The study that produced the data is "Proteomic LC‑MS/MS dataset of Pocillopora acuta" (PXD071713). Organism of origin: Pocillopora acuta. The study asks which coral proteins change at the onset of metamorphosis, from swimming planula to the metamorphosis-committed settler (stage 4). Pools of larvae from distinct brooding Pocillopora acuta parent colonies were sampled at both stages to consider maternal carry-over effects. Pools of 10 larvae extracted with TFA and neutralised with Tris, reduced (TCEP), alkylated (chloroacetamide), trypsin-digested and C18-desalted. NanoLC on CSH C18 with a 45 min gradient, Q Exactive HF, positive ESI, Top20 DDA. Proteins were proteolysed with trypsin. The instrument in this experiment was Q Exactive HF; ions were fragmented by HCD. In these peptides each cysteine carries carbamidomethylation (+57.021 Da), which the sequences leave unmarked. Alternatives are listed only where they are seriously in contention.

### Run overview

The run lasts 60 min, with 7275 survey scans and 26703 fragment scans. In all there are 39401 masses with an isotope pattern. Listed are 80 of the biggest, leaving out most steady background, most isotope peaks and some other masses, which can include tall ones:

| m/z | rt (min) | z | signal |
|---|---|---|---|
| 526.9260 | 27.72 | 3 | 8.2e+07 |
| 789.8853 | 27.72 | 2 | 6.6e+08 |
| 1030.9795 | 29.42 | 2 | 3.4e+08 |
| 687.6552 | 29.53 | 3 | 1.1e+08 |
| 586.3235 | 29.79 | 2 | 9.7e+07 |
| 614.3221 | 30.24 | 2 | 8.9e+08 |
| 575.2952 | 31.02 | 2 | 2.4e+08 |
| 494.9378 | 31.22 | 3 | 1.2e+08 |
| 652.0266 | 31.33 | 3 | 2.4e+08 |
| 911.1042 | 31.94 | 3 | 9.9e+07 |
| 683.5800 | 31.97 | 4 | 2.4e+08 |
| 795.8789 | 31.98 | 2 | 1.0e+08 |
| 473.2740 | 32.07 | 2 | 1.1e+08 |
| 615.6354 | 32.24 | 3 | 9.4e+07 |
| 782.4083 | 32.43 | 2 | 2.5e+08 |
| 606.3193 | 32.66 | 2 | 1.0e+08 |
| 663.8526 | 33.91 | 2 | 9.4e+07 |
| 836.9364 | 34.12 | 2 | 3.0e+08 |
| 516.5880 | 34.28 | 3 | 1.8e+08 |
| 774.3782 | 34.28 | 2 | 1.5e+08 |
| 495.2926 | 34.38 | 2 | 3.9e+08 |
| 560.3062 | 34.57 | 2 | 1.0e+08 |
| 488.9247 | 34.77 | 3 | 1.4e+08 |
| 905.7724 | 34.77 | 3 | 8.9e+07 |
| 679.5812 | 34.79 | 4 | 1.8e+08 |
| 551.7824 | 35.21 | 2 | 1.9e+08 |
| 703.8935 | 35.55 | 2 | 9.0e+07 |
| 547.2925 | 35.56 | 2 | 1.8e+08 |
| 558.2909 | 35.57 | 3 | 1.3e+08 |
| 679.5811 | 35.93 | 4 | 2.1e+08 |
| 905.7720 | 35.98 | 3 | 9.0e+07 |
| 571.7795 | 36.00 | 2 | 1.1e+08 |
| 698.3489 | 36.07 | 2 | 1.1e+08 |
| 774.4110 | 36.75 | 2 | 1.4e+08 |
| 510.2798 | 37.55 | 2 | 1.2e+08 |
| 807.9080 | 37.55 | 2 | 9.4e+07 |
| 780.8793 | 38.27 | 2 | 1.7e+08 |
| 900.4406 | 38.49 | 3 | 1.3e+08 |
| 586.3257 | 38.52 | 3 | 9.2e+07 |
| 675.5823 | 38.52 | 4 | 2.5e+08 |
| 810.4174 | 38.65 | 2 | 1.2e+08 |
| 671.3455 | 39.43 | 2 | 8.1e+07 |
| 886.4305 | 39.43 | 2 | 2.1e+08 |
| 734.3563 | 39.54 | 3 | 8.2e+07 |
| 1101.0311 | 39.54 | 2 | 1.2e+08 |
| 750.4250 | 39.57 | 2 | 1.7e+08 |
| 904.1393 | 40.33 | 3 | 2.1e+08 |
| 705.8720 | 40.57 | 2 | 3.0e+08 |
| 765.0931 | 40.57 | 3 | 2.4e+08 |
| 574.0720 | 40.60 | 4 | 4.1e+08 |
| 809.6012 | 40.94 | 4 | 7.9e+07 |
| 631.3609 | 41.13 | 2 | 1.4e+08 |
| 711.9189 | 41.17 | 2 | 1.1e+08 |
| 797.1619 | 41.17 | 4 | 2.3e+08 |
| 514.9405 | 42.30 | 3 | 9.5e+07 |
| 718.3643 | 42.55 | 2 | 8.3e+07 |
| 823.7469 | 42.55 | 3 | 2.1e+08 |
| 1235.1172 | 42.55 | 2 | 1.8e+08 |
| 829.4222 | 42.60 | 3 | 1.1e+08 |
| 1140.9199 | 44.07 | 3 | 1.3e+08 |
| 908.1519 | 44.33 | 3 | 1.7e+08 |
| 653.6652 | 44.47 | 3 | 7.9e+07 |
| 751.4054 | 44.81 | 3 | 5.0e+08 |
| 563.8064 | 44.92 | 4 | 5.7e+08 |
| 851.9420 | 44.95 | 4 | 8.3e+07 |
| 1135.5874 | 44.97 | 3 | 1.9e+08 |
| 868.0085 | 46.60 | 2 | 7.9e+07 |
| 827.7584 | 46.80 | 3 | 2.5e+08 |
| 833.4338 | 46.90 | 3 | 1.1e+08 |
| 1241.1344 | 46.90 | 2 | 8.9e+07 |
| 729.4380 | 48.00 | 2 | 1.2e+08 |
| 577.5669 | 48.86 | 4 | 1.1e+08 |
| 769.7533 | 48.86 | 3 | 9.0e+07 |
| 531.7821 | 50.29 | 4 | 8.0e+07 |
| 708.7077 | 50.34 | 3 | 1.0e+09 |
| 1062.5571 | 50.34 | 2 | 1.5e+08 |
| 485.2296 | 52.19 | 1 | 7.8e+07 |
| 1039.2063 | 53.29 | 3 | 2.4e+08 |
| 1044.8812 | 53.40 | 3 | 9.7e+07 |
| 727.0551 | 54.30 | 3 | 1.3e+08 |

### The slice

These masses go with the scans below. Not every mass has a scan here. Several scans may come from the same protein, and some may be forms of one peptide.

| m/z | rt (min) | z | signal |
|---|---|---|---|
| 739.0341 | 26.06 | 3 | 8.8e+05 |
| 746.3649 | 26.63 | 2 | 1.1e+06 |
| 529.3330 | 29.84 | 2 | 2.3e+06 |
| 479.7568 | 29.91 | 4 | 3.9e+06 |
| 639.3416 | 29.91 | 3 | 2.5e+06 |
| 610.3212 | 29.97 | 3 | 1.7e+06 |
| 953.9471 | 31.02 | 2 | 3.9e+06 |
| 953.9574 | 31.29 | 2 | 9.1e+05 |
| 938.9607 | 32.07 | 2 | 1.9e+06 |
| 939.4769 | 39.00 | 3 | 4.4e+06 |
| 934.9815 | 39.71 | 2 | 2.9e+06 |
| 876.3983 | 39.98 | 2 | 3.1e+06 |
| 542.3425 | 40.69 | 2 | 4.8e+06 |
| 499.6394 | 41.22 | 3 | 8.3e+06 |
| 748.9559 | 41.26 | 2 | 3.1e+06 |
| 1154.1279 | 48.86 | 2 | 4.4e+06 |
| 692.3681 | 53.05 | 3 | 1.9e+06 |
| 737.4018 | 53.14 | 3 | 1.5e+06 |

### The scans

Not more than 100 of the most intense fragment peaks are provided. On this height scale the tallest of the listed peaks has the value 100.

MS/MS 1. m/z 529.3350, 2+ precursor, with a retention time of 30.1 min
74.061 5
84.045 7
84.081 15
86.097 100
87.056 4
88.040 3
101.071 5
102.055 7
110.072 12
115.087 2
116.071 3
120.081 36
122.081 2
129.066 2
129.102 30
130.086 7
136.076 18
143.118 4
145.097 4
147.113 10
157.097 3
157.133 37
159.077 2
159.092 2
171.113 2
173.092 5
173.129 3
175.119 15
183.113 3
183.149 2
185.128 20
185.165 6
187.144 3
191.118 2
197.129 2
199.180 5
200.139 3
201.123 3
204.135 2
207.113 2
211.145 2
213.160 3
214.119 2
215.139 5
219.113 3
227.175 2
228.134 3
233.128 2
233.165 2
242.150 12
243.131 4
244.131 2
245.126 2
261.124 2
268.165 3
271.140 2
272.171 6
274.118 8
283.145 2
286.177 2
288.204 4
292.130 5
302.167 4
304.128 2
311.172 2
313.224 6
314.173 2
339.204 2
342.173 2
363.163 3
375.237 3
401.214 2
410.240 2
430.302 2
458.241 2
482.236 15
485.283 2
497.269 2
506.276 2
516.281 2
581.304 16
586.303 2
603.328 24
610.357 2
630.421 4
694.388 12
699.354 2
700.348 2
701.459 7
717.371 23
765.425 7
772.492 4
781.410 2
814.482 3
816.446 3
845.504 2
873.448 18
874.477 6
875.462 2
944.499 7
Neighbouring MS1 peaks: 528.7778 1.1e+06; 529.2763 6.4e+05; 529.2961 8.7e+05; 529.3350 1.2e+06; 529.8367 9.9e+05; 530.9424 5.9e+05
Hits: {"AITAATVALVK": "99%"}
Fragment matches: 74.061 is immonium T, 84.081 is immonium K-NH3, 86.097 is immonium L/I, 129.102 is y(1)-H2O, 130.086 is y(1)-NH3, 147.113 is y(1), 157.133 is a(2), 185.128 is b(2), 244.131 is int. TAA, 268.165 is b(3)-H2O, 286.177 is b(3), 339.204 is b(4)-H2O, 410.240 is b(5)-H2O, 430.302 is y(4), 610.357 is b(7)-H2O, 630.421 is y(6), 701.459 is y(7), 772.492 is y(8)
Likely also present: LAGVNPMSLR, charge 2, m/z 529.29; its peaks: 175.119 is y(1), 242.150 is b(3), 288.204 is y(2), 375.237 is y(3), 506.276 is y(4), 603.328 is y(5), 717.371 is y(6), 944.499 is y(9)

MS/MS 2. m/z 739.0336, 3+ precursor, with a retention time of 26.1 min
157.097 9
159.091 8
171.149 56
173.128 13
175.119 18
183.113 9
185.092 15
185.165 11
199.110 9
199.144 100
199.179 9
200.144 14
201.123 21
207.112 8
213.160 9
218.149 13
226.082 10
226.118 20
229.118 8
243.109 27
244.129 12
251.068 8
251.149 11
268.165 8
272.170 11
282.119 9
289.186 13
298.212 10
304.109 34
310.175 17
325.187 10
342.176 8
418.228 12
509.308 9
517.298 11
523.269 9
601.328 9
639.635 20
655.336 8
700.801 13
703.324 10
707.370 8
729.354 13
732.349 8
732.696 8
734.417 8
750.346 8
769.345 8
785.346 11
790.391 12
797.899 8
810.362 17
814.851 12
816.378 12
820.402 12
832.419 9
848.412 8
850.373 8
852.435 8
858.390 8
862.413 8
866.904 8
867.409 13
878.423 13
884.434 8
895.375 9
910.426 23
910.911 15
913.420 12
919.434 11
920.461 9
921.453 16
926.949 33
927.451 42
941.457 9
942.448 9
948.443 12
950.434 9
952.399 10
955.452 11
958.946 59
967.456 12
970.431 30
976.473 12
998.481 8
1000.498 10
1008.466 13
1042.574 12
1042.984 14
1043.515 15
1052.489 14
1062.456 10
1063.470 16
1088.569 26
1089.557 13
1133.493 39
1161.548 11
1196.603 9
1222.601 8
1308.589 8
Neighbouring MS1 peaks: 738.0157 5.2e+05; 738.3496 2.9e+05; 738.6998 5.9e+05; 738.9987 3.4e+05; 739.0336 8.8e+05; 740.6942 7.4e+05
Hits: {"VVVPSISSHM(+15.99)CQEQVVEAAK as its M+1 isotope": "99%"}
Fragment matches: 171.149 is a(2), 199.144 is b(2), 201.123 is y(2)-NH3, 218.149 is y(2), 289.186 is y(3), 298.212 is b(3), 418.228 is y(4), 517.298 is y(5), 639.635 is y(17) 3+, 732.696 is precursor-H2O 3+, 810.362 is y(14) 2+, 858.390 is y(15)-NH3 2+, 866.904 is y(15) 2+, 867.409 is y(15) 2+ isotope, 878.423 is y(16)-CH4SO 2+, 910.426 is y(16) 2+, 926.949 is y(17)-CH4SO 2+, 927.451 is y(17)-CH4SO 2+ isotope, 950.434 is y(17)-NH3 2+, 958.946 is y(17) 2+, 1161.548 is y(10), 1308.589 is y(11)

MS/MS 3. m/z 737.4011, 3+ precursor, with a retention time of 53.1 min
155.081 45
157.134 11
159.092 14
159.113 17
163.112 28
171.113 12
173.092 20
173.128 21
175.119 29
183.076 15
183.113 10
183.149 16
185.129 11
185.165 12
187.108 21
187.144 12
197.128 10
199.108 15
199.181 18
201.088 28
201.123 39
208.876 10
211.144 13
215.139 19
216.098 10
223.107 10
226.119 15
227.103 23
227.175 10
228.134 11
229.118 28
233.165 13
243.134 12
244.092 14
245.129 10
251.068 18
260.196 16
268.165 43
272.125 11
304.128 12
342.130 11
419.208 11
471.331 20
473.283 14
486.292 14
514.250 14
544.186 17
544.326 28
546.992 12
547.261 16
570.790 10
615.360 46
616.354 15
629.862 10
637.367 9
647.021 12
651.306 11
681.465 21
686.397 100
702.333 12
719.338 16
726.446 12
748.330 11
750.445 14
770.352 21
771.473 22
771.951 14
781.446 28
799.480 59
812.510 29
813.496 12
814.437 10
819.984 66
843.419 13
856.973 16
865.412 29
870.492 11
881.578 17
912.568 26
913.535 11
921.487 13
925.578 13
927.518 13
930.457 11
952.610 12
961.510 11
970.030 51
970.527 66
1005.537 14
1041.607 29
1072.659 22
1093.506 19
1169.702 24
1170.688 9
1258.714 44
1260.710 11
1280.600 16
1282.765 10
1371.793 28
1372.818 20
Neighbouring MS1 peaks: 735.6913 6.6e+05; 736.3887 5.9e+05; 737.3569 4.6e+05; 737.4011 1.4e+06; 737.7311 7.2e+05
Hits: {"EAAPEDSDLLKELLAAAQAVR": "90%"}
Fragment matches: 173.092 is a(2), 175.119 is y(1), 183.076 is b(2)-H2O, 201.088 is b(2), 272.125 is b(3), 342.130 is int. PED, 473.283 is y(4), 544.186 is int. PEDSD, 544.326 is y(5), 615.360 is y(6), 647.021 is y(18) 3+, 686.397 is y(7), 799.480 is y(8), 856.973 is y(16) 2+, 912.568 is y(9), 961.510 is y(18)-NH3 2+, 970.030 is y(18) 2+, 970.527 is y(18) 2+ isotope, 1005.537 is y(19) 2+, 1041.607 is y(10), 1169.702 is y(11), 1280.600 is b(12)-H2O

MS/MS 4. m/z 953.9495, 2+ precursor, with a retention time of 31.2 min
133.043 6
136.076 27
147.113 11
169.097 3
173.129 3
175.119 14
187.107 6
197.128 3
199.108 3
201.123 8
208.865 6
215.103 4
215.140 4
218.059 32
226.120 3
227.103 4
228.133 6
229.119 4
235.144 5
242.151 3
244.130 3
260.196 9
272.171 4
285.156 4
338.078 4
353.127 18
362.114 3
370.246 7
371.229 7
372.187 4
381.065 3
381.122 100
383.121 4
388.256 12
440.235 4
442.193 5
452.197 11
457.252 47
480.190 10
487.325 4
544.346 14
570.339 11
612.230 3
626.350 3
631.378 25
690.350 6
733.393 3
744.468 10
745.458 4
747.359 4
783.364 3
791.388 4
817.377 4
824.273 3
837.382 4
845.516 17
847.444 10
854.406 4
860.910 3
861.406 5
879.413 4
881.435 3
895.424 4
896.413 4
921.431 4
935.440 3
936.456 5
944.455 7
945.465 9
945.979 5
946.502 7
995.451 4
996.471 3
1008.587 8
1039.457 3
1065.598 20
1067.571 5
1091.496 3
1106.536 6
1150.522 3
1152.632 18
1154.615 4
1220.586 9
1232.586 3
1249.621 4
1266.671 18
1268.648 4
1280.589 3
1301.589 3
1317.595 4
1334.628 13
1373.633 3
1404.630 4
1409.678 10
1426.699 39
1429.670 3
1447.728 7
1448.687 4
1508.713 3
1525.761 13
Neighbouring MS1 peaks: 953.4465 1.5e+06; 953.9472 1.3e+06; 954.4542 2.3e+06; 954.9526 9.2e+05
Hits: {"DVSSALNNCVNYLPGQR": "90%"}
Fragment matches: 133.043 is immonium C(cam), 136.076 is immonium Y, 175.119 is y(1), 187.107 is a(2), 215.103 is b(2), 442.193 is b(5)-H2O, 457.252 is y(4), 570.339 is y(5), 733.393 is y(6), 783.364 is b(8)-H2O, 847.444 is y(7), 946.502 is y(8), 1106.536 is y(9), 1220.586 is y(10), 1317.595 is y(11)-NH3, 1334.628 is y(11), 1447.728 is y(12)
Likely also present: CGYVCNSGYTLSGVQIK, charge 2, m/z 953.45; its peaks: 147.113 is y(1), 218.059 is b(2), 260.196 is y(2), 381.122 is b(3), 388.256 is y(3), 480.190 is b(4), 487.325 is y(4), 544.346 is y(5), 631.378 is y(6), 845.516 is y(8), 1065.598 is y(10), 1152.632 is y(11), 1266.671 is y(12), 1426.699 is y(13), 1525.761 is y(14)

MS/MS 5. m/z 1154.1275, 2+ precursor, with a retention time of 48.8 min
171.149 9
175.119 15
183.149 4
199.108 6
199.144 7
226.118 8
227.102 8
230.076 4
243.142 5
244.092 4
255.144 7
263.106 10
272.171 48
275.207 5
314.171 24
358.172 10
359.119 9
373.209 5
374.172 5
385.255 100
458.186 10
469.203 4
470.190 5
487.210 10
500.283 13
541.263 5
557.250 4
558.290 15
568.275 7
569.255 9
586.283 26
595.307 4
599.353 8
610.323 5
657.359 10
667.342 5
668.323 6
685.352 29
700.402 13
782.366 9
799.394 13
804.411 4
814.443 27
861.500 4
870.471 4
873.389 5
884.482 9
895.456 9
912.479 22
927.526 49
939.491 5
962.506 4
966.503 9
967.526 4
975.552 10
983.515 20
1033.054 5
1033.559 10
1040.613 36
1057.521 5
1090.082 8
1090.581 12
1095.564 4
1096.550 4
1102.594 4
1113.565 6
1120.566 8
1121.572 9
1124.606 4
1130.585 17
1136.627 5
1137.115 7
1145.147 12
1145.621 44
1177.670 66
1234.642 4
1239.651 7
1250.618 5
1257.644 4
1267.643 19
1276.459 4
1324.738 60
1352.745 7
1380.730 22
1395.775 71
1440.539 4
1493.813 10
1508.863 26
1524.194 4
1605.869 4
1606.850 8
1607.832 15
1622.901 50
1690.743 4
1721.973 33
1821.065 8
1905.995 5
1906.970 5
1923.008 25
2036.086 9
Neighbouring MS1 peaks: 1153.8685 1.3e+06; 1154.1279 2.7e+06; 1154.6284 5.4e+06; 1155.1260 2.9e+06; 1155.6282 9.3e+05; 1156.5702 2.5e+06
Hits: none found

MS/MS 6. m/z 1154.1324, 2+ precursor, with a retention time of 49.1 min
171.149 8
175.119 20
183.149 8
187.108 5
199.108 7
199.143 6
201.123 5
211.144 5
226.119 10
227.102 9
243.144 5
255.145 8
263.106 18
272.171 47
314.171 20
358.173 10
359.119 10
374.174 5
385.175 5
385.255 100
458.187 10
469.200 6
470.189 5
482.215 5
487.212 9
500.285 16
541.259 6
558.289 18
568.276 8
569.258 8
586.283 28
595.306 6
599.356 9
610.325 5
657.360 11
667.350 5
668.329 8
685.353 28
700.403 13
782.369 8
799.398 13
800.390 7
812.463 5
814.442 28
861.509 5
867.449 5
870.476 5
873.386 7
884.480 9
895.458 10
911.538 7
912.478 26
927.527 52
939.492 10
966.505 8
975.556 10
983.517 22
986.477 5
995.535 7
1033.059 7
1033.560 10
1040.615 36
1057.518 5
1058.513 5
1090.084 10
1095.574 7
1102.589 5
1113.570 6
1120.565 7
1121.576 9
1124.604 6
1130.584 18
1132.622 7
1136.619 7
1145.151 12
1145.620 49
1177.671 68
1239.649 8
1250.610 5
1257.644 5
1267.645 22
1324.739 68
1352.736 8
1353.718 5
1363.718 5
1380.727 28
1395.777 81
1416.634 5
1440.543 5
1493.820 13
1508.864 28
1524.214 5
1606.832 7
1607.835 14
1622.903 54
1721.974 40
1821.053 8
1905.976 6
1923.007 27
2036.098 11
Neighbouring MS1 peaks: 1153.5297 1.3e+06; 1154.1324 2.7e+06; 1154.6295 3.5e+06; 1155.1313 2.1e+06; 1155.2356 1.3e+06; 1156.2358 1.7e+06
Hits: unknown

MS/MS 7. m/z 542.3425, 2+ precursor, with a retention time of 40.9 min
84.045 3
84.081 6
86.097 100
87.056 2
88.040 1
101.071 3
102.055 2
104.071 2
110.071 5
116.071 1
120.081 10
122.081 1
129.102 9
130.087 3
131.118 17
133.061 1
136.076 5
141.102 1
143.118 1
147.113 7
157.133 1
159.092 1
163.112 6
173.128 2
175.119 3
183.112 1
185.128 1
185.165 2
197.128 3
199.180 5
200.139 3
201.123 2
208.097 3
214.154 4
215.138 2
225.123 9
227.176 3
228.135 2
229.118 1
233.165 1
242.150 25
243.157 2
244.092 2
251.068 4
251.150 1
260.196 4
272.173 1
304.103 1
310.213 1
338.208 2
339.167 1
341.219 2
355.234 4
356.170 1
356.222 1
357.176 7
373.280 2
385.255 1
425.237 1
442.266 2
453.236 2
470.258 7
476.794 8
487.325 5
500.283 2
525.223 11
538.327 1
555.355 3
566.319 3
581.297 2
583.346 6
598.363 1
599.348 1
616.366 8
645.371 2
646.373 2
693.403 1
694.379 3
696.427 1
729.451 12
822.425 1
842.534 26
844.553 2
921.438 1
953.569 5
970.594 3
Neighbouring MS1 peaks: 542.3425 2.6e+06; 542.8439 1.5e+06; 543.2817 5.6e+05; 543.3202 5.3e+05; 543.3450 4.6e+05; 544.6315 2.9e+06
Hits: {"IQLIENLLK": "99%"}
Fragment matches: 84.045 is immonium E-H2O, 84.081 is immonium K-NH3, 86.097 is immonium L/I, 87.056 is immonium N, 101.071 is immonium Q, 102.055 is immonium E, 129.102 is y(1)-H2O, 130.087 is y(1)-NH3, 147.113 is y(1), 199.180 is int. LI-CO, 200.139 is int. NL-CO, 214.154 is a(2), 225.123 is b(2)-NH3, 227.176 is int. LI, 228.135 is int. NL, 242.150 is b(2), 244.092 is int. EN, 260.196 is y(2), 338.208 is b(3)-NH3, 339.167 is int. IEN-H2O, 341.219 is int. NLL, 355.234 is b(3), 356.222 is y(6)-H2O 2+, 357.176 is int. IEN, 373.280 is y(3), 470.258 is int. LIEN, 476.794 is y(8)-H2O 2+, 487.325 is y(4), 616.366 is y(5), 694.379 is b(6)-NH3, 729.451 is y(6), 842.534 is y(7), 953.569 is y(8)-NH3, 970.594 is y(8)

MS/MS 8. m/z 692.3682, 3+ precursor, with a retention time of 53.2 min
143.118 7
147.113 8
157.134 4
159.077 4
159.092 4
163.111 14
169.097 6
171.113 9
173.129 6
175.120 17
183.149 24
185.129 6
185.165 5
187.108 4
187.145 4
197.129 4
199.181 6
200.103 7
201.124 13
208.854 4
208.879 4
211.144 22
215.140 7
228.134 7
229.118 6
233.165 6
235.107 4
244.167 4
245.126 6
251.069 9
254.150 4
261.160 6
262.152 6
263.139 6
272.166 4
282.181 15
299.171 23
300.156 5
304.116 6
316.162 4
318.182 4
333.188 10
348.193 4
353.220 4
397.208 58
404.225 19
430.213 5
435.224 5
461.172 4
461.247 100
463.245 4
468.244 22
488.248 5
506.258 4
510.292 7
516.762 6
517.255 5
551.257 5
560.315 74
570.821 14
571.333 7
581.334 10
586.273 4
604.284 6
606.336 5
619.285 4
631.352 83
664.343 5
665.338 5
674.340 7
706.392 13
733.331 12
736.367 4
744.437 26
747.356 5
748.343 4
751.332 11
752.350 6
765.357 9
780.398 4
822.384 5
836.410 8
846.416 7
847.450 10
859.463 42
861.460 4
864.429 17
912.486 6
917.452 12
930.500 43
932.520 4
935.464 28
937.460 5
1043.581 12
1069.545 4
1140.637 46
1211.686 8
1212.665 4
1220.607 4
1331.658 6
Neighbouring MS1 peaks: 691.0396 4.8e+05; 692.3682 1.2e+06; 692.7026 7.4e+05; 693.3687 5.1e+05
Hits: {"VAQMSSFIAPLADLAVGAASR": "99%"}
Fragment matches: 143.118 is a(2), 157.134 is int. IA-CO, 159.077 is int. AS, 169.097 is int. AP, 171.113 is b(2), 175.120 is y(1), 183.149 is int. PL-CO, 185.129 is int. IA, 200.103 is int. AQ, 201.124 is int. DL-CO, 211.144 is int. PL, 228.134 is int. AVG, 229.118 is int. DL, 233.165 is int. FI-CO, 235.107 is int. SF, 245.126 is y(2)-NH3, 261.160 is int. FI, 262.152 is y(2), 282.181 is int. IAP, 299.171 is b(3), 300.156 is int. LAD, 316.162 is y(3)-NH3, 333.188 is y(3), 348.193 is int. SFI, 353.220 is int. APLA, 397.208 is int. PLAD, 404.225 is y(4), 430.213 is b(4), 435.224 is int. SSFI, 461.247 is y(5), 510.292 is int. PLADL, 560.315 is y(6), 570.821 is y(12) 2+, 606.336 is y(13) 2+, 631.352 is y(7), 733.331 is b(7)-H2O, 744.437 is y(8), 846.416 is b(8)-H2O, 859.463 is y(9), 864.429 is b(8), 912.486 is y(10)-H2O, 917.452 is b(9)-H2O, 930.500 is y(10), 935.464 is b(9), 1043.581 is y(11), 1140.637 is y(12), 1331.658 is b(13)

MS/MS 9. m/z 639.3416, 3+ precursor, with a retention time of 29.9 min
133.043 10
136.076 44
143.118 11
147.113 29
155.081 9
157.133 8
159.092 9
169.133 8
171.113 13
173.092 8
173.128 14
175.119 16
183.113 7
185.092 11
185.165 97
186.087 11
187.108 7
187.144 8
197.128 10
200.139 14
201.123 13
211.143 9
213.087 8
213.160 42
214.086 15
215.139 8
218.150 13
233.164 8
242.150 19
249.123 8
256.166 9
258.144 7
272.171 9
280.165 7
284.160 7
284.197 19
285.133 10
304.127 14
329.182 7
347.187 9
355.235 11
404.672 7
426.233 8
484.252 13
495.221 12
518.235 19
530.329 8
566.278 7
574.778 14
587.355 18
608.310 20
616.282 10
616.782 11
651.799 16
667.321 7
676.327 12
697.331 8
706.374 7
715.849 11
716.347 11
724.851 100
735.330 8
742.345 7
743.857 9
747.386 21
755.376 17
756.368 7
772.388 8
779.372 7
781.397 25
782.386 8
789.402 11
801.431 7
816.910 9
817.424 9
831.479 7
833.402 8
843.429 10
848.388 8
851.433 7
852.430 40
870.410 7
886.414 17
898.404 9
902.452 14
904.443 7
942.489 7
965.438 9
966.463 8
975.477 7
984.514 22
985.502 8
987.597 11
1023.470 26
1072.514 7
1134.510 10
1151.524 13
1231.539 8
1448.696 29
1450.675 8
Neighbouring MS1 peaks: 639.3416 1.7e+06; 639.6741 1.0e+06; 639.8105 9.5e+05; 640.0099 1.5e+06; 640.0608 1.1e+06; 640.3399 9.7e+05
Hits: {"IVAALPSIQHCLEHEAK": "99%"}
Fragment matches: 133.043 is immonium C(cam), 143.118 is int. VA-CO, 147.113 is y(1), 171.113 is int. VA, 185.092 is int. PS, 185.165 is a(2), 200.139 is y(2)-H2O, 201.123 is y(2)-NH3, 211.143 is int. LP, 213.160 is b(2), 218.150 is y(2), 242.150 is int. IQ, 256.166 is int. AAL, 284.197 is b(3), 329.182 is y(3)-H2O, 355.235 is b(4), 426.233 is int. PSIQ, 484.252 is y(4), 667.321 is y(11)-H2O 2+, 676.327 is y(11) 2+, 715.849 is y(12)-H2O 2+, 716.347 is y(12)-NH3 2+, 724.851 is y(12) 2+, 772.388 is y(13)-H2O 2+, 781.397 is y(13) 2+, 816.910 is y(14) 2+, 843.429 is y(15)-H2O 2+, 852.430 is y(15) 2+, 886.414 is y(7), 1023.470 is y(8), 1134.510 is y(9)-NH3, 1151.524 is y(9), 1448.696 is y(12)

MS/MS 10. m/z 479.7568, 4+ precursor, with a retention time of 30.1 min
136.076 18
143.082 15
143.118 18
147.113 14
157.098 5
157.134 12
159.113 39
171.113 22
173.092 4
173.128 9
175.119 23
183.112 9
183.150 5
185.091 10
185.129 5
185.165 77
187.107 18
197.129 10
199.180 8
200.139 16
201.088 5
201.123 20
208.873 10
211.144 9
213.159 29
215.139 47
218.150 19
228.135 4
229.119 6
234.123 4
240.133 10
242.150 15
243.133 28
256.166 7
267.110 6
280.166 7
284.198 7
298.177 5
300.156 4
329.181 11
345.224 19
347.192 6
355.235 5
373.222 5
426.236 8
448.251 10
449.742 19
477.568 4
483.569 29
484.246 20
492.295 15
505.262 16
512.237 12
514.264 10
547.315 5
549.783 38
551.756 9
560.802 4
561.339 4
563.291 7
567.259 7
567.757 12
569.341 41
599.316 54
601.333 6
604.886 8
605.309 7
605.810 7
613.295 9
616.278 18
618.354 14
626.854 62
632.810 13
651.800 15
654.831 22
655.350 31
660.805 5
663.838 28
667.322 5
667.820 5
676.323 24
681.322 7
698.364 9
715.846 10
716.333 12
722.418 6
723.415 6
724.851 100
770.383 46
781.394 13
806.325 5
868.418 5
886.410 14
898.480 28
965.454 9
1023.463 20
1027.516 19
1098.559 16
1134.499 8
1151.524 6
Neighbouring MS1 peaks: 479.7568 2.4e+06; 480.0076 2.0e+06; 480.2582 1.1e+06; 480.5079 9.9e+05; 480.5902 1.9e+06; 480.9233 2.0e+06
Same neutral mass as scan 9, at another charge and at about the same time. Shared peaks include that scan's y(2), y(4), y(7), y(8), y(9), y(11) 2+, y(12) 2+ and y(13) 2+.
Hits: {"IVAALPSIQHCLEHEAK": "99%"}
Fragment matches: 147.113 is y(1), 185.165 is a(2), 200.139 is y(2)-H2O, 201.123 is y(2)-NH3, 213.159 is b(2), 218.150 is y(2), 242.150 is int. VAA, 256.166 is int. AAL, 280.166 is int. LPS-H2O, 284.198 is b(3), 298.177 is int. LPS, 329.181 is y(3)-H2O, 347.192 is y(3), 355.235 is b(4), 426.236 is int. PSIQ, 483.569 is y(12) 3+, 484.246 is y(4), 512.237 is y(8) 2+, 563.291 is int. PSIQH, 567.259 is y(9)-H2O 2+, 567.757 is y(9)-NH3 2+, 613.295 is y(5), 632.810 is y(10) 2+, 667.322 is y(11)-H2O 2+, 667.820 is y(11)-H2O 2+ isotope, 676.323 is y(11) 2+, 715.846 is y(12)-H2O 2+, 716.333 is y(12)-NH3 2+, 724.851 is y(12) 2+, 781.394 is y(13) 2+, 886.410 is y(7), 1023.463 is y(8), 1134.499 is y(9)-NH3, 1151.524 is y(9)

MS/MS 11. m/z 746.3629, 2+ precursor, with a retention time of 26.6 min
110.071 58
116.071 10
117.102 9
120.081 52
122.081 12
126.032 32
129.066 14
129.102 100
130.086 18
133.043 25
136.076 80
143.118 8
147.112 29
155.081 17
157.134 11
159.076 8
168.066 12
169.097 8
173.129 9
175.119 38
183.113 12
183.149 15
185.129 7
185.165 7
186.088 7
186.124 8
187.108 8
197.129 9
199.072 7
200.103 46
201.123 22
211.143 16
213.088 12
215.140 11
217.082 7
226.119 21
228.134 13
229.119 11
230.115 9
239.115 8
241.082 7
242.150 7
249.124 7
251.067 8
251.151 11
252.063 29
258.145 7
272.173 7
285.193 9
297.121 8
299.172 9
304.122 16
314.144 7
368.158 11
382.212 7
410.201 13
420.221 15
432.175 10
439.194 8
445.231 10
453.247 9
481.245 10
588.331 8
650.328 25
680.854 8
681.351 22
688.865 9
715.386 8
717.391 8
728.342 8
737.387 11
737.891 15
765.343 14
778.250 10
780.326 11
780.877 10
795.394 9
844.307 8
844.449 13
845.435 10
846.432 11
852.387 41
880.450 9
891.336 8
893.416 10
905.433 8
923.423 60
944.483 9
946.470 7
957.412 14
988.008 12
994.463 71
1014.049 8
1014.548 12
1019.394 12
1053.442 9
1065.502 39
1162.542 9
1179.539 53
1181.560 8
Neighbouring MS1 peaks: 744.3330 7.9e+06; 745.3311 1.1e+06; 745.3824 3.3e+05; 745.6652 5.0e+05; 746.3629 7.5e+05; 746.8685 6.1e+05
Hits: {"GAALNAAASDMVSASR": "99%"}
Fragment matches: 129.066 is b(2), 175.119 is y(1), 200.103 is b(3), 230.115 is int. AAS, 258.145 is int. VSA, 299.172 is int. ALN, 410.201 is b(5)-NH3, 420.221 is y(4), 481.245 is b(6)-NH3, 650.328 is y(6), 852.387 is y(8), 923.423 is y(9), 994.463 is y(10), 1065.502 is y(11), 1179.539 is y(12)

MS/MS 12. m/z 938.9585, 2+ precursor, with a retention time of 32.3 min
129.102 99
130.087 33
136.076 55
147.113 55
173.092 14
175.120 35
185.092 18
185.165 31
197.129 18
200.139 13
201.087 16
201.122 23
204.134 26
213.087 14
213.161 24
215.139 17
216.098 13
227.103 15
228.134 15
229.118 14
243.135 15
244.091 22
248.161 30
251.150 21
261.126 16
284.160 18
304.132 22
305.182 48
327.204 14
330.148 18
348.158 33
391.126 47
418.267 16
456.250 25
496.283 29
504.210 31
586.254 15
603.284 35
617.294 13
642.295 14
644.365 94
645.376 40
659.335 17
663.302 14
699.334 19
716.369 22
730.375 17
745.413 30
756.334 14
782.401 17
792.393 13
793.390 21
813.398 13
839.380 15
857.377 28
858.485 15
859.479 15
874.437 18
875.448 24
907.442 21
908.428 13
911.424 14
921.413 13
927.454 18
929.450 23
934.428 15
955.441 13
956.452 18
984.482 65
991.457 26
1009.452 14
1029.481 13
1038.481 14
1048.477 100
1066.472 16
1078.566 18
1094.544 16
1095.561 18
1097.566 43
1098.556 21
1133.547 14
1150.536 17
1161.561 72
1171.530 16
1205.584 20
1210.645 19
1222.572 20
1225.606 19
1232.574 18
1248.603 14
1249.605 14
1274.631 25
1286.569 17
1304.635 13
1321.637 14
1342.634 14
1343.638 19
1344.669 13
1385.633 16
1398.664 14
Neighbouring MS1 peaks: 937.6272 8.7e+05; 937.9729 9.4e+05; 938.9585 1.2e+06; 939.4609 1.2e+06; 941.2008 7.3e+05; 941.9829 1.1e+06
Hits: {"IVNEM(+15.99)IIGGGM(+15.99)AYTFTK": "99%"}
Fragment matches: 129.102 is y(1)-H2O, 130.087 is y(1)-NH3, 136.076 is immonium Y, 147.113 is y(1), 185.165 is a(2), 213.161 is b(2), 228.134 is int. IGG, 248.161 is y(2), 327.204 is b(3), 391.126 is int. NEM(+15.99), 456.250 is b(4), 496.283 is y(4), 504.210 is int. NEM(+15.99)I, 586.254 is b(5)-NH3, 603.284 is b(5), 659.335 is y(5), 699.334 is b(6)-NH3, 716.369 is b(6), 730.375 is y(6), 927.454 is y(9)-CH4SO, 934.428 is y(8), 984.482 is y(10)-CH4SO, 991.457 is y(9), 1048.477 is y(10), 1097.566 is y(11)-CH4SO, 1161.561 is y(11), 1210.645 is y(12)-CH4SO, 1274.631 is y(12)

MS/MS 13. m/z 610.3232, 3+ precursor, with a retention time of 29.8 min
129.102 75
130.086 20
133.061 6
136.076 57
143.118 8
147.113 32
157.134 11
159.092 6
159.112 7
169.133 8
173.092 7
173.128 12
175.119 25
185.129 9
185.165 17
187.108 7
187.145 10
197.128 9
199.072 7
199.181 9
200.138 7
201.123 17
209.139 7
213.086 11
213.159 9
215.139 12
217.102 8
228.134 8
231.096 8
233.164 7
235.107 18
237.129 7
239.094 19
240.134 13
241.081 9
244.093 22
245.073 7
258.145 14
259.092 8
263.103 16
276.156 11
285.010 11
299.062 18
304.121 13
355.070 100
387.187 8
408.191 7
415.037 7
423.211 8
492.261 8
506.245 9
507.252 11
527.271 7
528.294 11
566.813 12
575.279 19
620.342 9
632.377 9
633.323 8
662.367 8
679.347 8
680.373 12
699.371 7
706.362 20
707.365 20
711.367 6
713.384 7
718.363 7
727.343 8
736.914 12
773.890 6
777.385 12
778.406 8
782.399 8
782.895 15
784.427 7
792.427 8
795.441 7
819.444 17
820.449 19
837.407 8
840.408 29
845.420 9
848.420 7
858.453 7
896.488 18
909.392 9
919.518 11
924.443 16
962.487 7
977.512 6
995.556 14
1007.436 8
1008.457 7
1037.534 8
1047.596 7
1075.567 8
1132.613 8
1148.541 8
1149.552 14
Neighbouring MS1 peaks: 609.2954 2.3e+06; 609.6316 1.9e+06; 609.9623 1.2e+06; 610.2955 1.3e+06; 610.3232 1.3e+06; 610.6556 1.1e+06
Hits: {"(+42.01)-ADQINIHVTYEVTKR": "99%"}
Fragment matches: 136.076 is immonium Y, 175.119 is y(1), 566.813 is y(9) 2+, 632.377 is y(5), 679.347 is b(6)-H2O, 680.373 is y(11) 2+, 736.914 is y(12) 2+, 778.406 is y(6)-NH3, 792.427 is y(13)-NH3 2+, 795.441 is y(6), 858.453 is y(14) 2+, 896.488 is y(7), 995.556 is y(8), 1132.613 is y(9)

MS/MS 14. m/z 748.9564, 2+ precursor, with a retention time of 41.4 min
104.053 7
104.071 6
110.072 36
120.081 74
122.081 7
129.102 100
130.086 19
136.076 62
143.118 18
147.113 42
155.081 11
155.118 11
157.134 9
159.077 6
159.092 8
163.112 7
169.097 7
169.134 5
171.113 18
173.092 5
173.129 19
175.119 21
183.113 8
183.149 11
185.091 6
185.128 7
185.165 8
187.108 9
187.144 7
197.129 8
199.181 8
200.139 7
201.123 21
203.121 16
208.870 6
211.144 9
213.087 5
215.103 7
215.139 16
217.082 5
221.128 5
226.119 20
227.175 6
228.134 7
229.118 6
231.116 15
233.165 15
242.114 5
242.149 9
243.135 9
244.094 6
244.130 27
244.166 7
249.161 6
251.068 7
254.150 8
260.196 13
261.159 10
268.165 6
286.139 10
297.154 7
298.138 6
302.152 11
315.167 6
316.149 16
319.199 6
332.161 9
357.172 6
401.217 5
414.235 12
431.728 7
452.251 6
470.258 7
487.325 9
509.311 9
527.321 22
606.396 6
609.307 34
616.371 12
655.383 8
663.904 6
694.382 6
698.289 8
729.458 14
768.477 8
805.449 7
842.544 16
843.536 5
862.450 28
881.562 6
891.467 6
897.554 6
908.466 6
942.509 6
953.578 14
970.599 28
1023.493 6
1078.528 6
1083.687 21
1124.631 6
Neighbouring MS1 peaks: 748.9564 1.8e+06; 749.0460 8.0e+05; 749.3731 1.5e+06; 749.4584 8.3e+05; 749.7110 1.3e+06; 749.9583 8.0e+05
Relative to scan 7, this peptide measures about 413.23 Da heavier. Recurring here: scan 7's y(1), y(2), y(4), y(5), y(6), y(7) and y(8). Moved by the same mass: scan 7's b(2) to 655.383 (b(6) here).
Hits: {"VADKIQLIENLLK": "99%"}
Fragment matches: 129.102 is y(1)-H2O, 130.086 is y(1)-NH3, 143.118 is a(2), 147.113 is y(1), 171.113 is b(2), 260.196 is y(2), 286.139 is b(3), 315.167 is int. ADK, 414.235 is b(4), 487.325 is y(4), 509.311 is b(5)-H2O, 527.321 is b(5), 606.396 is y(10) 2+, 616.371 is y(5), 655.383 is b(6), 663.904 is y(11) 2+, 729.458 is y(6), 842.544 is y(7), 881.562 is b(8), 953.578 is y(8)-NH3, 970.599 is y(8), 1083.687 is y(9), 1124.631 is b(10)

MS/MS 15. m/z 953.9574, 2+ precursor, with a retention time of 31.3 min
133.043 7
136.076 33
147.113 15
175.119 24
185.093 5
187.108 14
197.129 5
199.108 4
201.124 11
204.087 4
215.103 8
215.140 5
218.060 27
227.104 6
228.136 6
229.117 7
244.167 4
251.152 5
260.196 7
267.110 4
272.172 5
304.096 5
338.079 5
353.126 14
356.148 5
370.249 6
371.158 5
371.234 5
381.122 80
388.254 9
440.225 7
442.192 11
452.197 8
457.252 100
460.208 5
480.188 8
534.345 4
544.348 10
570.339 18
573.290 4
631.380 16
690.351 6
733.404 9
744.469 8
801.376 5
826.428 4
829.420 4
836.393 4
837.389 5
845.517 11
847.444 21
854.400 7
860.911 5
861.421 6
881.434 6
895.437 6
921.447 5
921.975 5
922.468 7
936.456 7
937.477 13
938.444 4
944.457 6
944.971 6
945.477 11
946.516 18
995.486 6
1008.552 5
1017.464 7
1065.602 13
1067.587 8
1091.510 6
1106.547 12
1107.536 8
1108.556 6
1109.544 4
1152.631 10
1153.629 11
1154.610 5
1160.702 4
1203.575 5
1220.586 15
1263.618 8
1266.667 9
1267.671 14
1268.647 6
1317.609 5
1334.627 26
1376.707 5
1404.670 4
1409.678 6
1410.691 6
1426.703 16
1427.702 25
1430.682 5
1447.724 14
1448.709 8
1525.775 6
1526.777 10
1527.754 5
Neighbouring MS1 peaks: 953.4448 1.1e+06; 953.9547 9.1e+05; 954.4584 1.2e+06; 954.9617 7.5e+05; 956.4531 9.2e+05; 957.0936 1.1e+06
The same precursor as scan 4 and at about the same time. The peaks in common include scan 4's y(5), y(6), y(7), y(8), y(9), y(10), y(11) and y(12).
Hits: {"DVSSALNNCVNYLPGQR": "99%"}
Fragment matches: 133.043 is immonium C(cam), 136.076 is immonium Y, 175.119 is y(1), 187.108 is a(2), 215.103 is b(2), 371.158 is b(4)-H2O, 440.225 is y(4)-NH3, 442.192 is b(5)-H2O, 457.252 is y(4), 460.208 is b(5), 570.339 is y(5), 573.290 is b(6), 733.404 is y(6), 801.376 is b(8), 847.444 is y(7), 944.971 is precursor-H2O 2+, 945.477 is precursor-H2O 2+ isotope, 946.516 is y(8), 1106.547 is y(9), 1203.575 is y(10)-NH3, 1220.586 is y(10), 1317.609 is y(11)-NH3, 1334.627 is y(11), 1430.682 is y(12)-NH3, 1447.724 is y(12)
Likely also present: CGYVCNSGYTLSGVQIK, charge 2, m/z 953.45; its peaks: 147.113 is y(1), 218.060 is b(2), 260.196 is y(2), 381.122 is b(3), 388.254 is y(3), 544.348 is y(5), 631.380 is y(6), 744.469 is y(7), 845.517 is y(8), 1065.602 is y(10), 1152.631 is y(11), 1266.667 is y(12), 1426.703 is y(13), 1525.775 is y(14)

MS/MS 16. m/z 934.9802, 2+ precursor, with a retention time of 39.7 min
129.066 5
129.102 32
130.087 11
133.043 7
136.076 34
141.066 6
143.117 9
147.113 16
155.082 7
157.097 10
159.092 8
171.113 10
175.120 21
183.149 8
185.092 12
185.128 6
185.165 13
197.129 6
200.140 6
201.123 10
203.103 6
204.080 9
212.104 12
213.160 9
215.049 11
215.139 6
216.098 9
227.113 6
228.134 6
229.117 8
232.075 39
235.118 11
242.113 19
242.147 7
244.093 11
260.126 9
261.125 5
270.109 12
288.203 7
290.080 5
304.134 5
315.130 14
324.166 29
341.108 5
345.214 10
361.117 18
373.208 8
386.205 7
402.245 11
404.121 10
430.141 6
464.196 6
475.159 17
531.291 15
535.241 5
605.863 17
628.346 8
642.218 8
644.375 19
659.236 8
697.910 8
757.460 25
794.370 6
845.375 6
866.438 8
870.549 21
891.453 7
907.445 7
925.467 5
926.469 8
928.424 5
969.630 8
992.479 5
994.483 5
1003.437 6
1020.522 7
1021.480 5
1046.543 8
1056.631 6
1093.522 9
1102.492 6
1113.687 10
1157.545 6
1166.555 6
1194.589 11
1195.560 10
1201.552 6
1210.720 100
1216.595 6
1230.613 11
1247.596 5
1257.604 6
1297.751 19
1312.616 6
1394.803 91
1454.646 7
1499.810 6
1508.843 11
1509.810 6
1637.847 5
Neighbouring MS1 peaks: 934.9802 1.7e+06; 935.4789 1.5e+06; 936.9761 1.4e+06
Hits: {"ACENPSPGSVILLENLR": "99%"}
Fragment matches: 133.043 is immonium C(cam), 155.082 is int. PG, 157.097 is int. PS-CO, 175.120 is y(1), 185.092 is int. PS, 185.165 is int. VI-CO, 200.140 is int. NL-CO, 204.080 is a(2), 212.104 is int. NP, 213.160 is int. VI, 216.098 is int. EN-CO, 228.134 is int. NL, 232.075 is b(2), 242.113 is int. SPG, 244.093 is int. EN, 288.203 is y(2), 290.080 is int. CE, 361.117 is b(3), 402.245 is y(3), 404.121 is int. CEN, 475.159 is b(4), 531.291 is y(4), 605.863 is y(11) 2+, 642.218 is b(6)-NH3, 644.375 is y(5), 659.236 is b(6), 697.910 is y(13) 2+, 757.460 is y(6), 870.549 is y(7), 926.469 is precursor-NH3 2+, 1056.631 is y(9), 1210.720 is y(11), 1297.751 is y(12), 1394.803 is y(13), 1508.843 is y(14)

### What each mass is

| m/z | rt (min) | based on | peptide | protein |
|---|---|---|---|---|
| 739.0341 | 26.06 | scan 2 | VVVPSISSHM(+15.99)CQEQVVEAAK as its M+1 isotope | FERM domain-containing protein (A0A3M6UGJ7) |
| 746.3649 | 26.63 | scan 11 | GAALNAAASDMVSASR | FERM domain-containing protein (A0A3M6UGJ7) |
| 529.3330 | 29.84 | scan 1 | AITAATVALVK | FERM domain-containing protein (A0A3M6UGJ7) |
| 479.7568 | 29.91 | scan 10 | IVAALPSIQHCLEHEAK | Phosphoglycerate kinase (A0AAU9WH11) |
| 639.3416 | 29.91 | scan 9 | IVAALPSIQHCLEHEAK | Phosphoglycerate kinase (A0AAU9WH11) |
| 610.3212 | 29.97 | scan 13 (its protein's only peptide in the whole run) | (+42.01)-ADQINIHVTYEVTKR | Uncharacterized protein (A0AAU9XVY8) (rests on one peptide) |
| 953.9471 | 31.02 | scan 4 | DVSSALNNCVNYLPGQR | FERM domain-containing protein (A0A3M6UGJ7) |
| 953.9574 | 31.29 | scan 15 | DVSSALNNCVNYLPGQR | FERM domain-containing protein (A0A3M6UGJ7) |
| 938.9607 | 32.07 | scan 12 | IVNEM(+15.99)IIGGGM(+15.99)AYTFTK | Phosphoglycerate kinase (A0AAU9WH11) |
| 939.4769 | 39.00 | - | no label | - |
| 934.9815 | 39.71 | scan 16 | ACENPSPGSVILLENLR | Phosphoglycerate kinase (A0AAU9WH11) |
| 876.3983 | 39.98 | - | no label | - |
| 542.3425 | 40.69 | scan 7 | IQLIENLLK | Phosphoglycerate kinase (A0AAU9WH11) |
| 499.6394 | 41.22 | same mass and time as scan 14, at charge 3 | VADKIQLIENLLK | Phosphoglycerate kinase (A0AAU9WH11) |
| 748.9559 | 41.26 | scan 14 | VADKIQLIENLLK | Phosphoglycerate kinase (A0AAU9WH11) |
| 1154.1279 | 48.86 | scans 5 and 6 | no label | - |
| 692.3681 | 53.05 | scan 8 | VAQMSSFIAPLADLAVGAASR | FERM domain-containing protein (A0A3M6UGJ7) |
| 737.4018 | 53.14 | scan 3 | EAAPEDSDLLKELLAAAQAVR | FERM domain-containing protein (A0A3M6UGJ7) |

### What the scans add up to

- Scans 1, 2, 3, 4, 8, 11 and 15: 6 peptides of FERM domain-containing protein (pdam_00014226, A0A3M6UGJ7, Pocillopora damicornis). These scans cover residues 735-754, 769-789, 1204-1220, 1259-1274, 1710-1730 and 2336-2346 of its 2520 residues.
- Scans 7, 9, 10, 12, 14 and 16: 5 peptides of Phosphoglycerate kinase (PMEA_00005683, A0AAU9WH11, Pocillopora meandrina). These scans cover residues 40-56, 106-122 and 217-246 of its 417 residues.